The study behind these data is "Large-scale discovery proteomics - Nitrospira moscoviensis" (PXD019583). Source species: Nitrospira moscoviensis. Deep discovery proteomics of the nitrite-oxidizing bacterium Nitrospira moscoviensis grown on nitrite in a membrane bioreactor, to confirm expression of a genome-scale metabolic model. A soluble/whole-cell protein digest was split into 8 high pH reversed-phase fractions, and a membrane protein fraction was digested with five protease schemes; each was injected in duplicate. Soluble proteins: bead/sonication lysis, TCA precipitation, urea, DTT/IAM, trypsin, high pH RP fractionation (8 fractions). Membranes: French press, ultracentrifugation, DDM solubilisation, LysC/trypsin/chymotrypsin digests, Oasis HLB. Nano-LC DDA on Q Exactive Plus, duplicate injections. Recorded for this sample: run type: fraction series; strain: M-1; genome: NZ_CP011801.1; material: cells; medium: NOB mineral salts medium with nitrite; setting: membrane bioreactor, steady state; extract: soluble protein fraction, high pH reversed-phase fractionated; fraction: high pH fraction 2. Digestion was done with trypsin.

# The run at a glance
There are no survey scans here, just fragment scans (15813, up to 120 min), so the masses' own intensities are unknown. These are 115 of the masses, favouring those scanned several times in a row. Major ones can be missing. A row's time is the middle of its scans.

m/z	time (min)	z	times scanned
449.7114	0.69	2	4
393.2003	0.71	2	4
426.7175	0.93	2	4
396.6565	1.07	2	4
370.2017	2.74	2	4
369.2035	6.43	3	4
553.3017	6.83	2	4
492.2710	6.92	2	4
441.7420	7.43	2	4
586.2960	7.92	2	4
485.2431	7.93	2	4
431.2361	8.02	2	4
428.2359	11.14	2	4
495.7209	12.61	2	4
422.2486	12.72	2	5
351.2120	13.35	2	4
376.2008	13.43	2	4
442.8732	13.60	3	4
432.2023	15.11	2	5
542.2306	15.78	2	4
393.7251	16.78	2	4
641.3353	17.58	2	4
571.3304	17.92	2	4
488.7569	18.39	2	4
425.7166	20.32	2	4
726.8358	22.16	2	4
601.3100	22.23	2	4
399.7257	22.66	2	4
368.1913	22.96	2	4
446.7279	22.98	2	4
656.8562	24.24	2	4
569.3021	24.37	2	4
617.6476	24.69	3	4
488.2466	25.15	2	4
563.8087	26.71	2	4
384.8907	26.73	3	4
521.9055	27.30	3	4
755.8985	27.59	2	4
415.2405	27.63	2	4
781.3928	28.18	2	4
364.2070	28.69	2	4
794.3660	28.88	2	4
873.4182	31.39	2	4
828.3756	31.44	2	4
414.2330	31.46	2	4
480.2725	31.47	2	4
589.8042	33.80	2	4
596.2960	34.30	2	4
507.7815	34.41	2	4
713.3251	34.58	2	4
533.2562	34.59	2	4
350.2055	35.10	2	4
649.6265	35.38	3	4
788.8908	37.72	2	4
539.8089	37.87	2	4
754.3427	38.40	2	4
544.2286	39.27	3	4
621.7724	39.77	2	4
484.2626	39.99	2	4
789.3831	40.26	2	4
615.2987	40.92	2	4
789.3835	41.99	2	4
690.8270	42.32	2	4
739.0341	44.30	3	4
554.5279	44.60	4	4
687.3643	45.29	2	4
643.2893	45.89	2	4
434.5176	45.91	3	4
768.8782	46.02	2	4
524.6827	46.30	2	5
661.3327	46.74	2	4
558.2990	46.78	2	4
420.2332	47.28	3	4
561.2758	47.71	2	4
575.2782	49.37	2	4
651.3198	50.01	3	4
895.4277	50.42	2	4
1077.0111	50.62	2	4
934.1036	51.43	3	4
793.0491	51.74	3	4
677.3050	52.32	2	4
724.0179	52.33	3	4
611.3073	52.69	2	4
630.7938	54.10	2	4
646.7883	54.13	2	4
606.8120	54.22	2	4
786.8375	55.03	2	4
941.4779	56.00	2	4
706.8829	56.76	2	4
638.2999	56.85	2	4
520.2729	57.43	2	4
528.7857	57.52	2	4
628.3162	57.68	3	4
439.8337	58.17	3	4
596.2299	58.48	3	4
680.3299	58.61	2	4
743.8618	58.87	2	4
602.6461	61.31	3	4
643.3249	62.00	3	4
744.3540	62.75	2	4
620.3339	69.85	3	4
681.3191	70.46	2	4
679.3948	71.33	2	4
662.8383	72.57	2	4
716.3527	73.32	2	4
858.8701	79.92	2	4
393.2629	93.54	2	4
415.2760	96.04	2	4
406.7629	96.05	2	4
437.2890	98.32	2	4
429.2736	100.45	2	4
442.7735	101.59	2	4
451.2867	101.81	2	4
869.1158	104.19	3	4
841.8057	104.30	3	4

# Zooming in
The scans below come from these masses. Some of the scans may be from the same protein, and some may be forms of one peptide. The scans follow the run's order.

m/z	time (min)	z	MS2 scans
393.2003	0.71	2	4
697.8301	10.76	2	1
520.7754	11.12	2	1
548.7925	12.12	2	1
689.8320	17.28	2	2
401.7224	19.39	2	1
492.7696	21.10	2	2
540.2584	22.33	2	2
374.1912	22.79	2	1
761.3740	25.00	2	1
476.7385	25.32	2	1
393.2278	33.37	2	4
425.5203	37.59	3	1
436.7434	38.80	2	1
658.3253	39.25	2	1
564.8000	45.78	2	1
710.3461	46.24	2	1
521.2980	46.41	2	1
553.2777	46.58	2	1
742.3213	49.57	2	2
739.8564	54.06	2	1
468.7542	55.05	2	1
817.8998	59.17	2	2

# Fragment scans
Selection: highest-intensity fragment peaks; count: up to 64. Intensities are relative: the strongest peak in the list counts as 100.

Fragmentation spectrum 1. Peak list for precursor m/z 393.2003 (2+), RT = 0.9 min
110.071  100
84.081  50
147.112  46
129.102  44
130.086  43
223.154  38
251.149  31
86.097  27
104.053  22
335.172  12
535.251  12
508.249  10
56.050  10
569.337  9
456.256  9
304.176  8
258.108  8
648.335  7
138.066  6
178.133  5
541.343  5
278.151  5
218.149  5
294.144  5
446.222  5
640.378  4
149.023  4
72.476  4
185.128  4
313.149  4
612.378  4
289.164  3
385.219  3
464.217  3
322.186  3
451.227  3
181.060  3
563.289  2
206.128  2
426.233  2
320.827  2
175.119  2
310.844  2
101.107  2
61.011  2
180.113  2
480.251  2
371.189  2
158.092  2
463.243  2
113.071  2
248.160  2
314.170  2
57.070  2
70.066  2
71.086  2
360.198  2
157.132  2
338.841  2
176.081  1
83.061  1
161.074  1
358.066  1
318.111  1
Best candidate: HLAEGMK
ID confidence: confident, 99%
Alternatives: none found
From: Cell division protein ZapA (NITMOv2_4172, A0A0K2GIV8)
Explained peaks:
110.07	Imm-H
84.08	Imm-K-NH3
147.11	y1
129.10	y1-H2O
130.09	y1-NH3
223.15	a2
251.15	b2
86.10	Imm-L/I
104.05	Imm-M
335.17	y3
535.25	y5
508.25	b5
304.18	b3-H2O
258.11	int(AEG)
648.34	y6
278.15	y2
185.13	int(LA)
464.22	y4
322.19	b3
451.23	b4
101.11	Imm-K
480.25	a5
371.19	int(LAEG)
314.17	int(LAE)
157.13	int(LA-CO)
318.11	int(EGM)

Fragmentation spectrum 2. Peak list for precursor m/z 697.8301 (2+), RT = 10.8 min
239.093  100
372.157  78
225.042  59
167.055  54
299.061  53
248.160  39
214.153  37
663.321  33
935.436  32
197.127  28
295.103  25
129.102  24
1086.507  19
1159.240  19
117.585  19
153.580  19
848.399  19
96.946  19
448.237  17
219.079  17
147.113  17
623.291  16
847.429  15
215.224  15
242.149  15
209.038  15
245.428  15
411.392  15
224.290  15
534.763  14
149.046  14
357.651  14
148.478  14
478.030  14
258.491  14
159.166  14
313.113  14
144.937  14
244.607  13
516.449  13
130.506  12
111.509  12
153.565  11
Best candidate: QLM(+15.99)ASGQGGTAETK
ID confidence: confident, 99%
Alternatives: none found
From: RNA polymerase, sigma-54 (Sigma N) factor (rpoN, A0A0K2G9L8)
Explained peaks:
372.16	b3-NH3
248.16	y2
214.15	a2
663.32	y7
935.44	y10
129.10	y1-H2O
848.40	y9
448.24	y4
147.11	y1
242.15	b2

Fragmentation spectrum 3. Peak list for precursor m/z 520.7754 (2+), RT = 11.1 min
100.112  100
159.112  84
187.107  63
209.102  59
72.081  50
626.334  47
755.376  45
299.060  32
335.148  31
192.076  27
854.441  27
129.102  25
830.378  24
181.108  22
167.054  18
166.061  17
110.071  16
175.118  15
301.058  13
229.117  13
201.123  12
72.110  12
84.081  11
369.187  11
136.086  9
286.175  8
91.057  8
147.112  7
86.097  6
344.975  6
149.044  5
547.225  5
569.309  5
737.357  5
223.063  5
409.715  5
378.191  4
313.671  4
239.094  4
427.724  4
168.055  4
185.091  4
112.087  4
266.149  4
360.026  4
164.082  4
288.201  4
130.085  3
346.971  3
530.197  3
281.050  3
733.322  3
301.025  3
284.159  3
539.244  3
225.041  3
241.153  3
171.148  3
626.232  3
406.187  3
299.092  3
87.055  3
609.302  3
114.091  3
Best candidate: SVVEGGSHLR
ID confidence: confident, 99%
Alternatives: none found
From: Organic solvent tolerance-like N-terminal domain-containing protein (NITMOv2_1236, A0A0K2G9X0)
Explained peaks:
159.11	a2
187.11	b2
72.08	Imm-V
626.33	y6
755.38	y7
854.44	y8
110.07	Imm-H
175.12	y1
229.12	int(VE)
201.12	int(VE-CO)
369.19	y7-H2O 2+
286.18	b3
86.10	Imm-L/I
569.31	y5
378.19	y7 2+
313.67	y6 2+
427.72	y8 2+
112.09	Imm-R-NH3
288.20	y2
609.30	y6-NH3

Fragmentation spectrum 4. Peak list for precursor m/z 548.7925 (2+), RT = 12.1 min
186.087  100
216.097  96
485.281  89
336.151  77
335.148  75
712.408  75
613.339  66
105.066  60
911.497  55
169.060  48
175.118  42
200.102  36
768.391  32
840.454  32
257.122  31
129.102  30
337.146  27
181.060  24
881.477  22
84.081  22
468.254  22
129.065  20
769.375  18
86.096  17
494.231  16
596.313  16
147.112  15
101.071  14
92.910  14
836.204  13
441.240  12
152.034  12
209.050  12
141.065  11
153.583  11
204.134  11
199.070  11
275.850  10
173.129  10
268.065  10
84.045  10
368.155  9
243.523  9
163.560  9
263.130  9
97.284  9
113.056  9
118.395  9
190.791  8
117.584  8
Best candidate: GQAQVQPGGVR
ID confidence: confident, 99%
Alternatives: none found
From: BioF2-like acetyltransferase domain-containing protein (NITMOv2_3382, A0A0K2GFZ2)
Explained peaks:
186.09	b2
485.28	y5
712.41	y7
613.34	y6
911.50	y9
169.06	b2-NH3
175.12	y1
200.10	int(QA)
257.12	b3
468.25	y5-NH3
596.31	y6-NH3
101.07	Imm-Q
84.05	Imm-Q-NH3
368.16	b4-NH3

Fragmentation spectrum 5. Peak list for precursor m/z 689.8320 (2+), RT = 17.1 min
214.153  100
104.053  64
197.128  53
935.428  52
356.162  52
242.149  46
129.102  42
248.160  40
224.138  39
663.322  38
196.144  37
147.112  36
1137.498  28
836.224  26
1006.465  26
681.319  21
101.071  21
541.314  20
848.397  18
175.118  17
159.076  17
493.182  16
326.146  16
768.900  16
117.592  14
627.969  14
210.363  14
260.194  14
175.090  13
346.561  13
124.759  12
Relative to scan 2, this peptide measures about 16.00 Da lighter. Recurring here: scan 2's b2, y1, y2, y7, y9 and y10.
Best candidate: QLMASGQGGTAETK
ID confidence: confident, 99%
Alternatives: none found
From: RNA polymerase, sigma-54 (Sigma N) factor (rpoN, A0A0K2G9L8)
Explained peaks:
214.15	a2
104.05	Imm-M
935.43	y10
356.16	b3-NH3
242.15	b2
129.10	y1-H2O
248.16	y2
224.14	b2-H2O
663.32	y7
147.11	y1
1137.50	y12
1006.47	y11
681.32	parent-NH3 2+
101.07	a1
848.40	y9

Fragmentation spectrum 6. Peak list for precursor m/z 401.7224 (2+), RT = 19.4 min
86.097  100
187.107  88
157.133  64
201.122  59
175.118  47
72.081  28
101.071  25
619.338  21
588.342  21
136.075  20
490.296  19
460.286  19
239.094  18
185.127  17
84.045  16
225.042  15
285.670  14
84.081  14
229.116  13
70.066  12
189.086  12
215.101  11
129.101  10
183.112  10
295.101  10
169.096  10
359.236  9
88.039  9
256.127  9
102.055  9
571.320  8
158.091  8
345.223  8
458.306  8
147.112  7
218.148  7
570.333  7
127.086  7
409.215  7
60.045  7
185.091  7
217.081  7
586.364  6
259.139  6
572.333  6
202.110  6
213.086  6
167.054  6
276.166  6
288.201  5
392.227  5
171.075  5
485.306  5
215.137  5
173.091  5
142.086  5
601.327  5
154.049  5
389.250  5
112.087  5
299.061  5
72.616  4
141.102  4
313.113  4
Best candidate: SEQLGLR
ID confidence: fairly confident, 90%
Alternatives: DVQTALR (doubtful, 5%)
Different peptides fit this precursor.
From: Putative Oligoendopeptidase F (NITMOv2_3603, A0A0K2GGB6)
Explained peaks (top candidate):
86.10	Imm-L/I
175.12	y1
101.07	Imm-Q
84.05	Imm-E-H2O
189.09	a2
102.06	Imm-E
158.09	y1-NH3
345.22	y3
458.31	y4
60.05	a1
217.08	b2
586.36	y5
288.20	y2
112.09	Imm-R-NH3

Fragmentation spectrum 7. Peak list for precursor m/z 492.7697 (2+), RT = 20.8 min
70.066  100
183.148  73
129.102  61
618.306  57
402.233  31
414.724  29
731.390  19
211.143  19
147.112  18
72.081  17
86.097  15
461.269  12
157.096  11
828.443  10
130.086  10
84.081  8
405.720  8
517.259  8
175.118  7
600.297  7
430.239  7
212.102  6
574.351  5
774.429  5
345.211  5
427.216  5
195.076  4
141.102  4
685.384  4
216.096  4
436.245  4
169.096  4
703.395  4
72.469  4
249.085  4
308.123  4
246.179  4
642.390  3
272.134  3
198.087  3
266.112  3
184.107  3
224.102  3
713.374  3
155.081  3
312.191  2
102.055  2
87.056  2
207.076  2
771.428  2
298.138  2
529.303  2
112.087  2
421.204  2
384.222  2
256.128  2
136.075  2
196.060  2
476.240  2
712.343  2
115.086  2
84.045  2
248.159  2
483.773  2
Best candidate: GVPITDGPTK
ID confidence: confident, 99%
Alternatives: none found
From: Putative lactoylglutathione lyase (NITMOv2_0524, A0A0K2G7Q7)
Explained peaks:
70.07	Imm-P
183.15	int(PI-CO)
129.10	a2
618.31	y6
402.23	y4
414.72	y8 2+
731.39	y7
211.14	int(PI)
147.11	y1
72.08	Imm-V
86.10	Imm-L/I
157.10	b2
828.44	y8
130.09	y1-NH3
84.08	Imm-K-NH3
405.72	y8-H2O 2+
517.26	y5
600.30	y6-H2O
345.21	y3
427.22	int(PITD)
713.37	y7-H2O
155.08	int(GP)
312.19	int(PIT)
384.22	y4-H2O
256.13	int(GPT)
248.16	y2
Probable co-eluting peptide: NPAEIGSAVK (2+, m/z 493.27): b2 212.10, y2 246.18, y5 461.27, y6 574.35, y7 703.40, y8 774.43

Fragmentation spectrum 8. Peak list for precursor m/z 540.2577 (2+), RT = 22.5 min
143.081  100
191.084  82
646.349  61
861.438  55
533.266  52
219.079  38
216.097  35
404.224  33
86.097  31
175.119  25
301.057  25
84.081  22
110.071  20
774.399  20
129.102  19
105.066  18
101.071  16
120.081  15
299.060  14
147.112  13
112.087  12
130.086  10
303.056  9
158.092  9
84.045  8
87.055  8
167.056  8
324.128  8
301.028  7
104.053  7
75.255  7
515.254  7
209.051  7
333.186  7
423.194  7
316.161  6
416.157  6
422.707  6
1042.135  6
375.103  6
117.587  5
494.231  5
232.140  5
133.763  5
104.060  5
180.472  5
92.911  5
Best candidate: SMSQIEATGR
ID confidence: confident, 99%
Alternatives: none found
From: Organic solvent tolerance-like N-terminal domain-containing protein (NITMOv2_1236, A0A0K2G9X0)
Explained peaks:
191.08	a2
646.35	y6
861.44	y8
533.27	y5
219.08	b2
216.10	int(SQ)
404.22	y4
86.10	Imm-L/I
175.12	y1
101.07	Imm-Q
112.09	Imm-R-NH3
158.09	y1-NH3
84.05	Imm-E-H2O
104.05	Imm-M
515.25	y5-H2O
333.19	y3
316.16	y3-NH3
416.16	b4-H2O
422.71	y8-NH3 2+
232.14	y2

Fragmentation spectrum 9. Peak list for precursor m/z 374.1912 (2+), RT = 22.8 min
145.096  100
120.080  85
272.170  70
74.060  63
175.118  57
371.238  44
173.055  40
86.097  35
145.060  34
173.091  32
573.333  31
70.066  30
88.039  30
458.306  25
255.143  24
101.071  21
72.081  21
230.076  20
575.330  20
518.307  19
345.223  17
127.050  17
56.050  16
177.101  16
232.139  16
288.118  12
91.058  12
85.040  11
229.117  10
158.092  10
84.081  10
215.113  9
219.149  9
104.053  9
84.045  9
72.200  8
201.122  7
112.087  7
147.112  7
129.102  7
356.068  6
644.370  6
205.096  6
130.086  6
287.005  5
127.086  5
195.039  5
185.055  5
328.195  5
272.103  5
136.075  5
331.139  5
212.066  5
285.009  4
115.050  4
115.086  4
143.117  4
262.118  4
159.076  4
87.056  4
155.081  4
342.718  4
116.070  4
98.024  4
Best candidate: DGGFVPR
ID confidence: confident, 99%
Alternatives: none found
From: Dihydrolipoamide acetyltransferase component of pyruvate dehydrogenase complex (aceF, A0A0K2GHK3)
Explained peaks:
120.08	Imm-F
272.17	y2
175.12	y1
371.24	y3
173.06	b2
145.06	a2
70.07	Imm-P
88.04	a1
255.14	y2-NH3
72.08	Imm-V
230.08	b3
575.33	y5
518.31	y4
177.10	int(GF-CO)
158.09	y1-NH3
112.09	Imm-R-NH3
205.10	int(GF)
212.07	b3-H2O
115.05	int(GG)
262.12	int(GGF)
87.06	int(GG-CO)
Probable co-eluting peptide: TADLLGR (2+, m/z 373.21): b2 173.09, y2 232.14, b3 288.12, y3 345.22, y4 458.31, y5 573.33, y6 644.37

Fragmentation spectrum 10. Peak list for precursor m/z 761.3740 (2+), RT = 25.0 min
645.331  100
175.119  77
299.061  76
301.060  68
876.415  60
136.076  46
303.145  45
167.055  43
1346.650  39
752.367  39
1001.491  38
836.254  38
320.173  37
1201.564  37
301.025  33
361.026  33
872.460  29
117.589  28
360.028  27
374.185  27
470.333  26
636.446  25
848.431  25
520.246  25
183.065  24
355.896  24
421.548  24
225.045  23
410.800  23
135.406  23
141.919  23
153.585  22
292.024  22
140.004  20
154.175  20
Best candidate: YRAEENIPSASQR with an M+1 precursor
ID confidence: fairly confident, 85%
Alternatives: none found
From: RNA polymerase, sigma-54 (Sigma N) factor (rpoN, A0A0K2G9L8)
Explained peaks:
645.33	y6
175.12	y1
876.42	b7
136.08	Imm-Y
303.15	b2-NH3
1346.65	b12
752.37	parent-NH3 2+
1001.49	y9
320.17	b2
1201.56	y11
872.46	y8
374.19	b3-NH3
848.43	a7
520.25	b4

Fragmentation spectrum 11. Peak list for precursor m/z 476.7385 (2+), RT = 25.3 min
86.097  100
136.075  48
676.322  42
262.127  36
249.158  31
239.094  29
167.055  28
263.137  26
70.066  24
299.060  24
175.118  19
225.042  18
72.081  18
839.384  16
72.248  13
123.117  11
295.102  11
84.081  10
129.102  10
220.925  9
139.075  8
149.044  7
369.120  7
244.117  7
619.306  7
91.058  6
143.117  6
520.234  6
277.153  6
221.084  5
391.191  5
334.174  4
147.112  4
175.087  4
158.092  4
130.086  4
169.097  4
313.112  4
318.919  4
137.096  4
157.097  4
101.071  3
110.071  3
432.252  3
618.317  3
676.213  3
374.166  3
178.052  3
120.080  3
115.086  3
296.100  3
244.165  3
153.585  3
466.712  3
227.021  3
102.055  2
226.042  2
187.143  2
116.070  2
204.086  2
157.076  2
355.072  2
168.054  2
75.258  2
Best candidate: IYGVESER
ID confidence: confident, 99%
Alternatives: none found
From: BioF2-like acetyltransferase domain-containing protein (NITMOv2_3382, A0A0K2GFZ2)
Explained peaks:
86.10	Imm-L/I
136.08	Imm-Y
676.32	y6
249.16	a2
175.12	y1
72.08	Imm-V
839.38	y7
129.10	int(GV-CO)
619.31	y5
520.23	y4
277.15	b2
391.19	y3
334.17	b3
158.09	y1-NH3
157.10	int(GV)
374.17	y3-NH3
102.06	Imm-E

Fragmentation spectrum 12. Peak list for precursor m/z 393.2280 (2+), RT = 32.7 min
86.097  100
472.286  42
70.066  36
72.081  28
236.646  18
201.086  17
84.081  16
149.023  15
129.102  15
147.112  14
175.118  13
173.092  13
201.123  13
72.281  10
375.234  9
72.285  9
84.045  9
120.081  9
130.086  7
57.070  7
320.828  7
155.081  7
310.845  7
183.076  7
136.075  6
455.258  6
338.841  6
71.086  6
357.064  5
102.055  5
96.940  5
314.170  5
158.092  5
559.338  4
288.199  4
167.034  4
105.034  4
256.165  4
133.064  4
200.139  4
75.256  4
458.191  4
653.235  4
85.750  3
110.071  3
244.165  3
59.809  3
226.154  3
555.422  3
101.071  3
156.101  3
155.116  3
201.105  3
Best candidate: EALPSLR
ID confidence: confident, 98%
Alternatives: none found
From: Dihydrolipoamide acetyltransferase component of pyruvate dehydrogenase complex (aceF, A0A0K2GHK3)
Explained peaks:
86.10	Imm-L/I
472.29	y4
70.07	Imm-P
236.65	y4 2+
201.09	b2
175.12	y1
173.09	a2
201.12	int(SL)
375.23	y3
84.05	Imm-E-H2O
183.08	b2-H2O
455.26	y4-NH3
102.06	a1
314.17	b3
158.09	y1-NH3
288.20	y2

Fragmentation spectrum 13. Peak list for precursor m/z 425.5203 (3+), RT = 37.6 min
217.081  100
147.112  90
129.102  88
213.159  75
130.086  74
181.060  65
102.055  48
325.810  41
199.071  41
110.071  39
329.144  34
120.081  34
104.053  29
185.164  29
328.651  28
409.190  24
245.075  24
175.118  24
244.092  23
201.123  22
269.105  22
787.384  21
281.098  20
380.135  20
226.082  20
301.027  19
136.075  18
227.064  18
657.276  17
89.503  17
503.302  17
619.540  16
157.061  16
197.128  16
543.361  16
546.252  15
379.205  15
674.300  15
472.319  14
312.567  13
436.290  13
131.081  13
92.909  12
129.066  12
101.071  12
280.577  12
Best candidate: DENELQHMMK
ID confidence: confident, 99%
Alternatives: none found
From: 1-deoxy-D-xylulose-5-phosphate synthase (dxs, A0A0K2G973)
Explained peaks:
217.08	a2
147.11	y1
129.10	y1-H2O
130.09	y1-NH3
102.06	Imm-E
110.07	Imm-H
329.14	y5-NH3 2+
104.05	Imm-M
409.19	y3
245.08	b2
787.38	y6
227.06	b2-H2O
657.28	y5-NH3
546.25	y4
379.21	int(LQH)
674.30	y5
101.07	Imm-Q

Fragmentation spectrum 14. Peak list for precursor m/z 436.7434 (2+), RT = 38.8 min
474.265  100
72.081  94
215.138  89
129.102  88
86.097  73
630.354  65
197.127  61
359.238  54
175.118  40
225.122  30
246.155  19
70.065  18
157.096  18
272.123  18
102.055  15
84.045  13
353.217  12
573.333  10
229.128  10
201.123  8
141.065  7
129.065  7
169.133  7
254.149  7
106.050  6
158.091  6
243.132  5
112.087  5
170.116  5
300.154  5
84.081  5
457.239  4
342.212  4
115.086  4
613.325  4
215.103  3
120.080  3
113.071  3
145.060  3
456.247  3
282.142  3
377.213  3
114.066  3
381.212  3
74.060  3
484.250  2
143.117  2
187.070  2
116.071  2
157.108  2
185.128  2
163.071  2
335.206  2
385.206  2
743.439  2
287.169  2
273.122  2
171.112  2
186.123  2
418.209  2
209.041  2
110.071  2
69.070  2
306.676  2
Best candidate: ELGVDLAR
ID confidence: confident, 99%
Alternatives: none found
From: Dihydrolipoamide acetyltransferase component of pyruvate dehydrogenase complex (aceF, A0A0K2GHK3)
Explained peaks:
474.27	y4
72.08	Imm-V
215.14	a2
129.10	int(GV-CO)
86.10	Imm-L/I
630.35	y6
359.24	y3
175.12	y1
225.12	b2-H2O
246.16	y2
157.10	int(GV)
272.12	int(GVD)
102.06	a1
84.05	Imm-E-H2O
573.33	y5
229.13	y2-NH3
158.09	y1-NH3
243.13	b2
112.09	Imm-R-NH3
300.15	b3
457.24	y4-NH3
342.21	y3-NH3
613.33	y6-NH3
215.10	int(VD)
282.14	b3-H2O
381.21	b4-H2O
143.12	int(LG-CO)
157.11	y1-H2O
185.13	int(LA)
385.21	int(LGVD)
743.44	y7
287.17	y5 2+
171.11	int(LG)
306.68	y6-H2O 2+

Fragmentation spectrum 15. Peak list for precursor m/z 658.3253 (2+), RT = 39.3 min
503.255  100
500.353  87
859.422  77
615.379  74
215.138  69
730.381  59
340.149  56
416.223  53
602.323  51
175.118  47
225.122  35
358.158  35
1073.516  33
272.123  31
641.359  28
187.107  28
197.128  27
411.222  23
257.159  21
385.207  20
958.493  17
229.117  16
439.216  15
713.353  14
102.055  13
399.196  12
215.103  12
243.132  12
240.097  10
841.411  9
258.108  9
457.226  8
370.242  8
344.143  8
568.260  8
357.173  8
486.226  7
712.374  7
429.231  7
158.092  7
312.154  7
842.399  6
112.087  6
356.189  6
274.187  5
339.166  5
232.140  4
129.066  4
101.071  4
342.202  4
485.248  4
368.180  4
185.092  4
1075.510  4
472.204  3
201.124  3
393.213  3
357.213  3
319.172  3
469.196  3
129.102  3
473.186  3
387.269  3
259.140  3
Best candidate: ELDVEQVSPSGR
ID confidence: confident, 99%
Alternatives: none found
From: histidine kinase (NITMOv2_0173, A0A0K2G6N9)
Explained peaks:
503.26	y5
859.42	y8
215.14	a2
730.38	y7
340.15	b3-H2O
416.22	y4
602.32	y6
175.12	y1
225.12	b2-H2O
358.16	b3
1073.52	y10
272.12	int(SPS)
187.11	int(VS)
958.49	y9
229.12	int(LD)
439.22	b4-H2O
713.35	y7-NH3
102.06	a1
399.20	y4-NH3
215.10	int(DV)
243.13	b2
240.10	int(EQ-H2O)
841.41	y8-H2O
258.11	int(EQ)
457.23	b4
344.14	int(DVE)
568.26	b5-H2O
357.17	int(VEQ)
486.23	y5-NH3
712.37	y7-H2O
429.23	a4
158.09	y1-NH3
842.40	y8-NH3
112.09	Imm-R-NH3
339.17	int(VEQ-H2O)
232.14	y2
101.07	Imm-Q
485.25	y5-H2O
185.09	int(SP)
472.20	int(DVEQ)
201.12	int(LD-CO)
319.17	y3

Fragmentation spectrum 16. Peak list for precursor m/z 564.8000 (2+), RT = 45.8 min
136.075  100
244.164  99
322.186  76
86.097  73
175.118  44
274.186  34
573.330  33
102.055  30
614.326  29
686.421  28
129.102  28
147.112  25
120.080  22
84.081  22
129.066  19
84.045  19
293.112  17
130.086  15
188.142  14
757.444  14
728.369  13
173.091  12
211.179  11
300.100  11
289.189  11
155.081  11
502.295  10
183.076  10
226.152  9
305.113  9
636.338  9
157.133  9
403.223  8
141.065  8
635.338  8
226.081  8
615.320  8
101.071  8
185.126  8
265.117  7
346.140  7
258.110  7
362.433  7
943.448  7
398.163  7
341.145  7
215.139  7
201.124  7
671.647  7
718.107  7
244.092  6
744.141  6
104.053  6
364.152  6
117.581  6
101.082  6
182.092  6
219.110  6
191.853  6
Best candidate: AGENALAVIDR
ID confidence: confident, 99%
Alternatives: none found
From: Copper/silver efflux system, membrane component (cusA, A0A0K2GIB8)
Explained peaks:
86.10	Imm-L/I
175.12	y1
573.33	y5
102.06	Imm-E
686.42	y6
129.07	b2
84.05	Imm-E-H2O
757.44	y7
502.30	y4
403.22	y3
101.07	a2
258.11	b3

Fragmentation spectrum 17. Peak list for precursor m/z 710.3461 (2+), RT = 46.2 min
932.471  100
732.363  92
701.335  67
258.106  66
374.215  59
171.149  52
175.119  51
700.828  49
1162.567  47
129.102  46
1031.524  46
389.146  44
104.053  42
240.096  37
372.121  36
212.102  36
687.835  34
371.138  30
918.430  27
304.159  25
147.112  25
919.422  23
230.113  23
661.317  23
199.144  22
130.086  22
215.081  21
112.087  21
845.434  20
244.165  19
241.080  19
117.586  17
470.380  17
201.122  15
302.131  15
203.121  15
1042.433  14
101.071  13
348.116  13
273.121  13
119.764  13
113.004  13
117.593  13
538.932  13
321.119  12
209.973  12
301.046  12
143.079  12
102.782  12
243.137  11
Best candidate: QEMVSIATADAAGR
ID confidence: confident, 99%
Alternatives: none found
From: Pyridoxamine 5'-phosphate oxidase N-terminal domain-containing protein (NITMOv2_1496, A0A0K2GBG9)
Explained peaks:
932.47	y10
732.36	y8
701.34	parent-H2O 2+
258.11	b2
374.22	y4
175.12	y1
1162.57	y12
1031.52	y11
389.15	b3
104.05	Imm-M
240.10	b2-H2O
372.12	b3-NH3
371.14	b3-H2O
230.11	a2
661.32	y7
112.09	Imm-R-NH3
845.43	y9
241.08	b2-NH3
201.12	int(SI)
101.07	a1
143.08	int(AA)

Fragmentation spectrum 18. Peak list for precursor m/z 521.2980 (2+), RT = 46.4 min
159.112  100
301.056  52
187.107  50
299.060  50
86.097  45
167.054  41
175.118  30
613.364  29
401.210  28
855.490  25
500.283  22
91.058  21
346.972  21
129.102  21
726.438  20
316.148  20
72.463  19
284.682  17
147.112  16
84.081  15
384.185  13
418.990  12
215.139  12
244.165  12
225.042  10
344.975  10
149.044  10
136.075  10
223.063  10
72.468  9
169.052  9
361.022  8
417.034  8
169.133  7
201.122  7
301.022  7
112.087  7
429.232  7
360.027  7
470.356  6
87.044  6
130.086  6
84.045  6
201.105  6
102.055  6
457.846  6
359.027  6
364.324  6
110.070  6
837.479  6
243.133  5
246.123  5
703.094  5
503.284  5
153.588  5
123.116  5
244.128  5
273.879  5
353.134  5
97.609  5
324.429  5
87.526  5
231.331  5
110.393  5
Best candidate: SVELLVPER
ID confidence: confident, 99%
Alternatives: none found
From: histidine kinase (NITMOv2_0173, A0A0K2G6N9)
Explained peaks:
159.11	a2
187.11	b2
86.10	Imm-L/I
175.12	y1
613.36	y5
401.21	y3
855.49	y7
500.28	y4
726.44	y6
316.15	b3
384.19	y3-NH3
215.14	int(EL-CO)
112.09	Imm-R-NH3
429.23	b4
84.05	Imm-E-H2O
102.06	Imm-E
837.48	y7-H2O
243.13	int(EL)

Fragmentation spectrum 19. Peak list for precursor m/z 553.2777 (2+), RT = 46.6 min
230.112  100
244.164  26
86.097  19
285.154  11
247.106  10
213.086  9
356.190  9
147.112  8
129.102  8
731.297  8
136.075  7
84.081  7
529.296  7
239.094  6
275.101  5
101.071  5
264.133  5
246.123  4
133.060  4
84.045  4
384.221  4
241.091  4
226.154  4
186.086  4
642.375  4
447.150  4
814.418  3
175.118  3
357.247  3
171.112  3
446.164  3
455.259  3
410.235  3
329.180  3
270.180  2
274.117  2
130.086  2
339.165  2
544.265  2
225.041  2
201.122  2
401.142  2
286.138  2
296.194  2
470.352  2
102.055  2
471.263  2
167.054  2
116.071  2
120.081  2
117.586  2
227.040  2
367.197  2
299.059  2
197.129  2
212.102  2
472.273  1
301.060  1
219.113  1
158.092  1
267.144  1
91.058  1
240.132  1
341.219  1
Best candidate: QYGDIGDLPK
ID confidence: confident, 99%
Alternatives: none found
From: BioF2-like acetyltransferase domain-containing protein (NITMOv2_3382, A0A0K2GFZ2)
Explained peaks:
244.16	y2
86.10	Imm-L/I
147.11	y1
129.10	y1-H2O
731.30	b7-H2O
136.08	Imm-Y
84.08	Imm-K-NH3
529.30	y5
275.10	b2-NH3
101.07	a1
264.13	a2
84.05	Imm-Q-NH3
226.15	y2-H2O
642.38	y6
447.15	b4-NH3
814.42	y8
357.25	y3
446.16	b4-H2O
274.12	b2-H2O
130.09	y1-NH3
544.27	parent-H2O 2+
286.14	int(GDI)
472.27	y4

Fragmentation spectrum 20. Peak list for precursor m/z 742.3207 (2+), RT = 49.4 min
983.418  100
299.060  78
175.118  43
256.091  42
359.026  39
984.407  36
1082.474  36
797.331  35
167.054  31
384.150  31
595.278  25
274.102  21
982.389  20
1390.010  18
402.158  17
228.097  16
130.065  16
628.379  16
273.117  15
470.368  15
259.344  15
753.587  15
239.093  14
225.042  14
Best candidate: DGTQVWSDEQYR
ID confidence: confident, 99%
Alternatives: none found
From: histidine kinase (NITMOv2_0173, A0A0K2G6N9)
Explained peaks:
983.42	y7
175.12	y1
256.09	b3-H2O
1082.47	y8
797.33	y6
384.15	b4-H2O
595.28	y4
274.10	b3
402.16	b4

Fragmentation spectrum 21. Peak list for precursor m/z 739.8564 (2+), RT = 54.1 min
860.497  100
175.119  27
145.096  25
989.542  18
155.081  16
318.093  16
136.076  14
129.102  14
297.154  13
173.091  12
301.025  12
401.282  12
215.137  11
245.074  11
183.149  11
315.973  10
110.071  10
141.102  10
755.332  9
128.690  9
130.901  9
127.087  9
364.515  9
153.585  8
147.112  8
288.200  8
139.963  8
Best candidate: ATSDDEPAQYILR
ID confidence: confident, 99%
Alternatives: none found
From: histidine kinase (NITMOv2_0175, A0A0K2G6Q8)
Explained peaks:
860.50	y7
175.12	y1
145.10	a2
989.54	y8
155.08	b2-H2O
318.09	int(SDD)
136.08	Imm-Y
297.15	int(PAQ)
173.09	b2
401.28	y3
245.07	int(DE)
288.20	y2

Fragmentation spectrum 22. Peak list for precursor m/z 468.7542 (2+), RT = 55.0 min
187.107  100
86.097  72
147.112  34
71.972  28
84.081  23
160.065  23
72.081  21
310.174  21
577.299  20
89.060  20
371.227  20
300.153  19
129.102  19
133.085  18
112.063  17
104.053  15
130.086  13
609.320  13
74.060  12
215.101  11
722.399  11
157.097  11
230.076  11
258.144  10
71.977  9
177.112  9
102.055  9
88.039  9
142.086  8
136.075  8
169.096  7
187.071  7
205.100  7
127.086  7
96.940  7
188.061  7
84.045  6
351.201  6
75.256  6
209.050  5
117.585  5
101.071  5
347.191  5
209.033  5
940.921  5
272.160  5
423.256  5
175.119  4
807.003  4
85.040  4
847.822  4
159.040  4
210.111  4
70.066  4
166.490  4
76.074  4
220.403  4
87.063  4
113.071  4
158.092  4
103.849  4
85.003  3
Best candidate: DVLGEIYK
ID confidence: confident, 99%
Alternatives: none found
From: Putative Oligoendopeptidase F (NITMOv2_3603, A0A0K2GGB6)
Explained peaks:
187.11	a2
86.10	Imm-L/I
147.11	y1
84.08	Imm-K-NH3
72.08	Imm-V
310.17	y2
300.15	int(LGE)
129.10	y1-H2O
130.09	y1-NH3
609.32	y5
215.10	b2
722.40	y6
102.06	Imm-E
88.04	a1
136.08	Imm-Y
187.07	int(GE)
84.05	Imm-E-H2O
423.26	y3

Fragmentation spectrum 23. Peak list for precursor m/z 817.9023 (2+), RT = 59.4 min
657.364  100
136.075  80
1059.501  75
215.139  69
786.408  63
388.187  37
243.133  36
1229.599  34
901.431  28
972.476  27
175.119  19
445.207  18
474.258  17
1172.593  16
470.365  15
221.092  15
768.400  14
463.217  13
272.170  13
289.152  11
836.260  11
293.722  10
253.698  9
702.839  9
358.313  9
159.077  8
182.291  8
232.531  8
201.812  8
Best candidate: EIYGLSADEPGSLQR
ID confidence: confident, 99%
Alternatives: none found
From: histidine kinase (NITMOv2_0173, A0A0K2G6N9)
Explained peaks:
657.36	y6
136.08	Imm-Y
1059.50	y10
215.14	a2
786.41	y7
388.19	b3-H2O
243.13	b2
1229.60	y12
901.43	y8
972.48	y9
175.12	y1
445.21	b4-H2O
1172.59	y11
221.09	int(YG)
768.40	y7-H2O
463.22	b4
159.08	int(SA)

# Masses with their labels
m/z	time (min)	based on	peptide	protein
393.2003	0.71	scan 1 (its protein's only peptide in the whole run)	HLAEGMK	Cell division protein ZapA (A0A0K2GIV8) (rests on one peptide)
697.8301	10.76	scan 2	QLM(+15.99)ASGQGGTAETK	rpoN
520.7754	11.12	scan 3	SVVEGGSHLR	Organic solvent tolerance-like N-terminal domain-containing protein (A0A0K2G9X0)
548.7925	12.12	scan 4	GQAQVQPGGVR	BioF2-like acetyltransferase domain-containing protein (A0A0K2GFZ2)
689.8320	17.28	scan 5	QLMASGQGGTAETK	rpoN
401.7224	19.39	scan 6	SEQLGLR	Putative Oligoendopeptidase F (A0A0K2GGB6)
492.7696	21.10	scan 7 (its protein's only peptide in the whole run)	GVPITDGPTK	Putative lactoylglutathione lyase (A0A0K2G7Q7) (rests on one peptide)
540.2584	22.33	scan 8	SMSQIEATGR	Organic solvent tolerance-like N-terminal domain-containing protein (A0A0K2G9X0)
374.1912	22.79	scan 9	DGGFVPR	aceF
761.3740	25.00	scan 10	YRAEENIPSASQR with an M+1 precursor	rpoN
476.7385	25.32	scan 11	IYGVESER	BioF2-like acetyltransferase domain-containing protein (A0A0K2GFZ2)
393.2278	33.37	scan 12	EALPSLR	aceF
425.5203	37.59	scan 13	DENELQHMMK	dxs
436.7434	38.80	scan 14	ELGVDLAR	aceF
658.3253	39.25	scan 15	ELDVEQVSPSGR	histidine kinase (A0A0K2G6N9)
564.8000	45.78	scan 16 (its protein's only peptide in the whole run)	AGENALAVIDR	cusA (rests on one peptide)
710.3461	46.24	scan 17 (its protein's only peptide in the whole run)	QEMVSIATADAAGR	Pyridoxamine 5'-phosphate oxidase N-terminal domain-containing protein (A0A0K2GBG9) (rests on one peptide)
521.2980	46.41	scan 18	SVELLVPER	histidine kinase (A0A0K2G6N9)
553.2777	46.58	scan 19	QYGDIGDLPK	BioF2-like acetyltransferase domain-containing protein (A0A0K2GFZ2)
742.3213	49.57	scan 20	DGTQVWSDEQYR	histidine kinase (A0A0K2G6N9)
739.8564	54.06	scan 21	ATSDDEPAQYILR	histidine kinase (A0A0K2G6Q8)
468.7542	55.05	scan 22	DVLGEIYK	Putative Oligoendopeptidase F (A0A0K2GGB6)
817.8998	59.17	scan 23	EIYGLSADEPGSLQR	histidine kinase (A0A0K2G6N9)

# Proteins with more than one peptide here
- Scans 2, 5 and 10: 2 peptides of RNA polymerase, sigma-54 (Sigma N) factor (rpoN, A0A0K2G9L8). These scans cover residues 326-339 and 486-498 of its 502 residues.
- Scans 3 and 8: 2 peptides of Organic solvent tolerance-like N-terminal domain-containing protein (NITMOv2_1236, A0A0K2G9X0). These scans cover residues 116-125 and 178-187 of its 196 residues.
- Scans 4, 11 and 19: 3 peptides of BioF2-like acetyltransferase domain-containing protein (NITMOv2_3382, A0A0K2GFZ2). These scans cover residues 2-12, 34-43 and 80-87 of its 408 residues.
- Scans 6 and 22: 2 peptides of Putative Oligoendopeptidase F (NITMOv2_3603, A0A0K2GGB6). These scans cover residues 235-242 and 250-256 of its 603 residues.
- Scans 9, 12 and 14: 3 peptides of Dihydrolipoamide acetyltransferase component of pyruvate dehydrogenase complex (aceF, A0A0K2GHK3). These scans cover residues 158-165, 216-222 and 397-403 of its 443 residues.
- Scans 15, 18, 20 and 23: 4 peptides of histidine kinase (NITMOv2_0173, A0A0K2G6N9). These scans cover residues 188-199, 340-348, 455-469 and 701-712 of its 956 residues.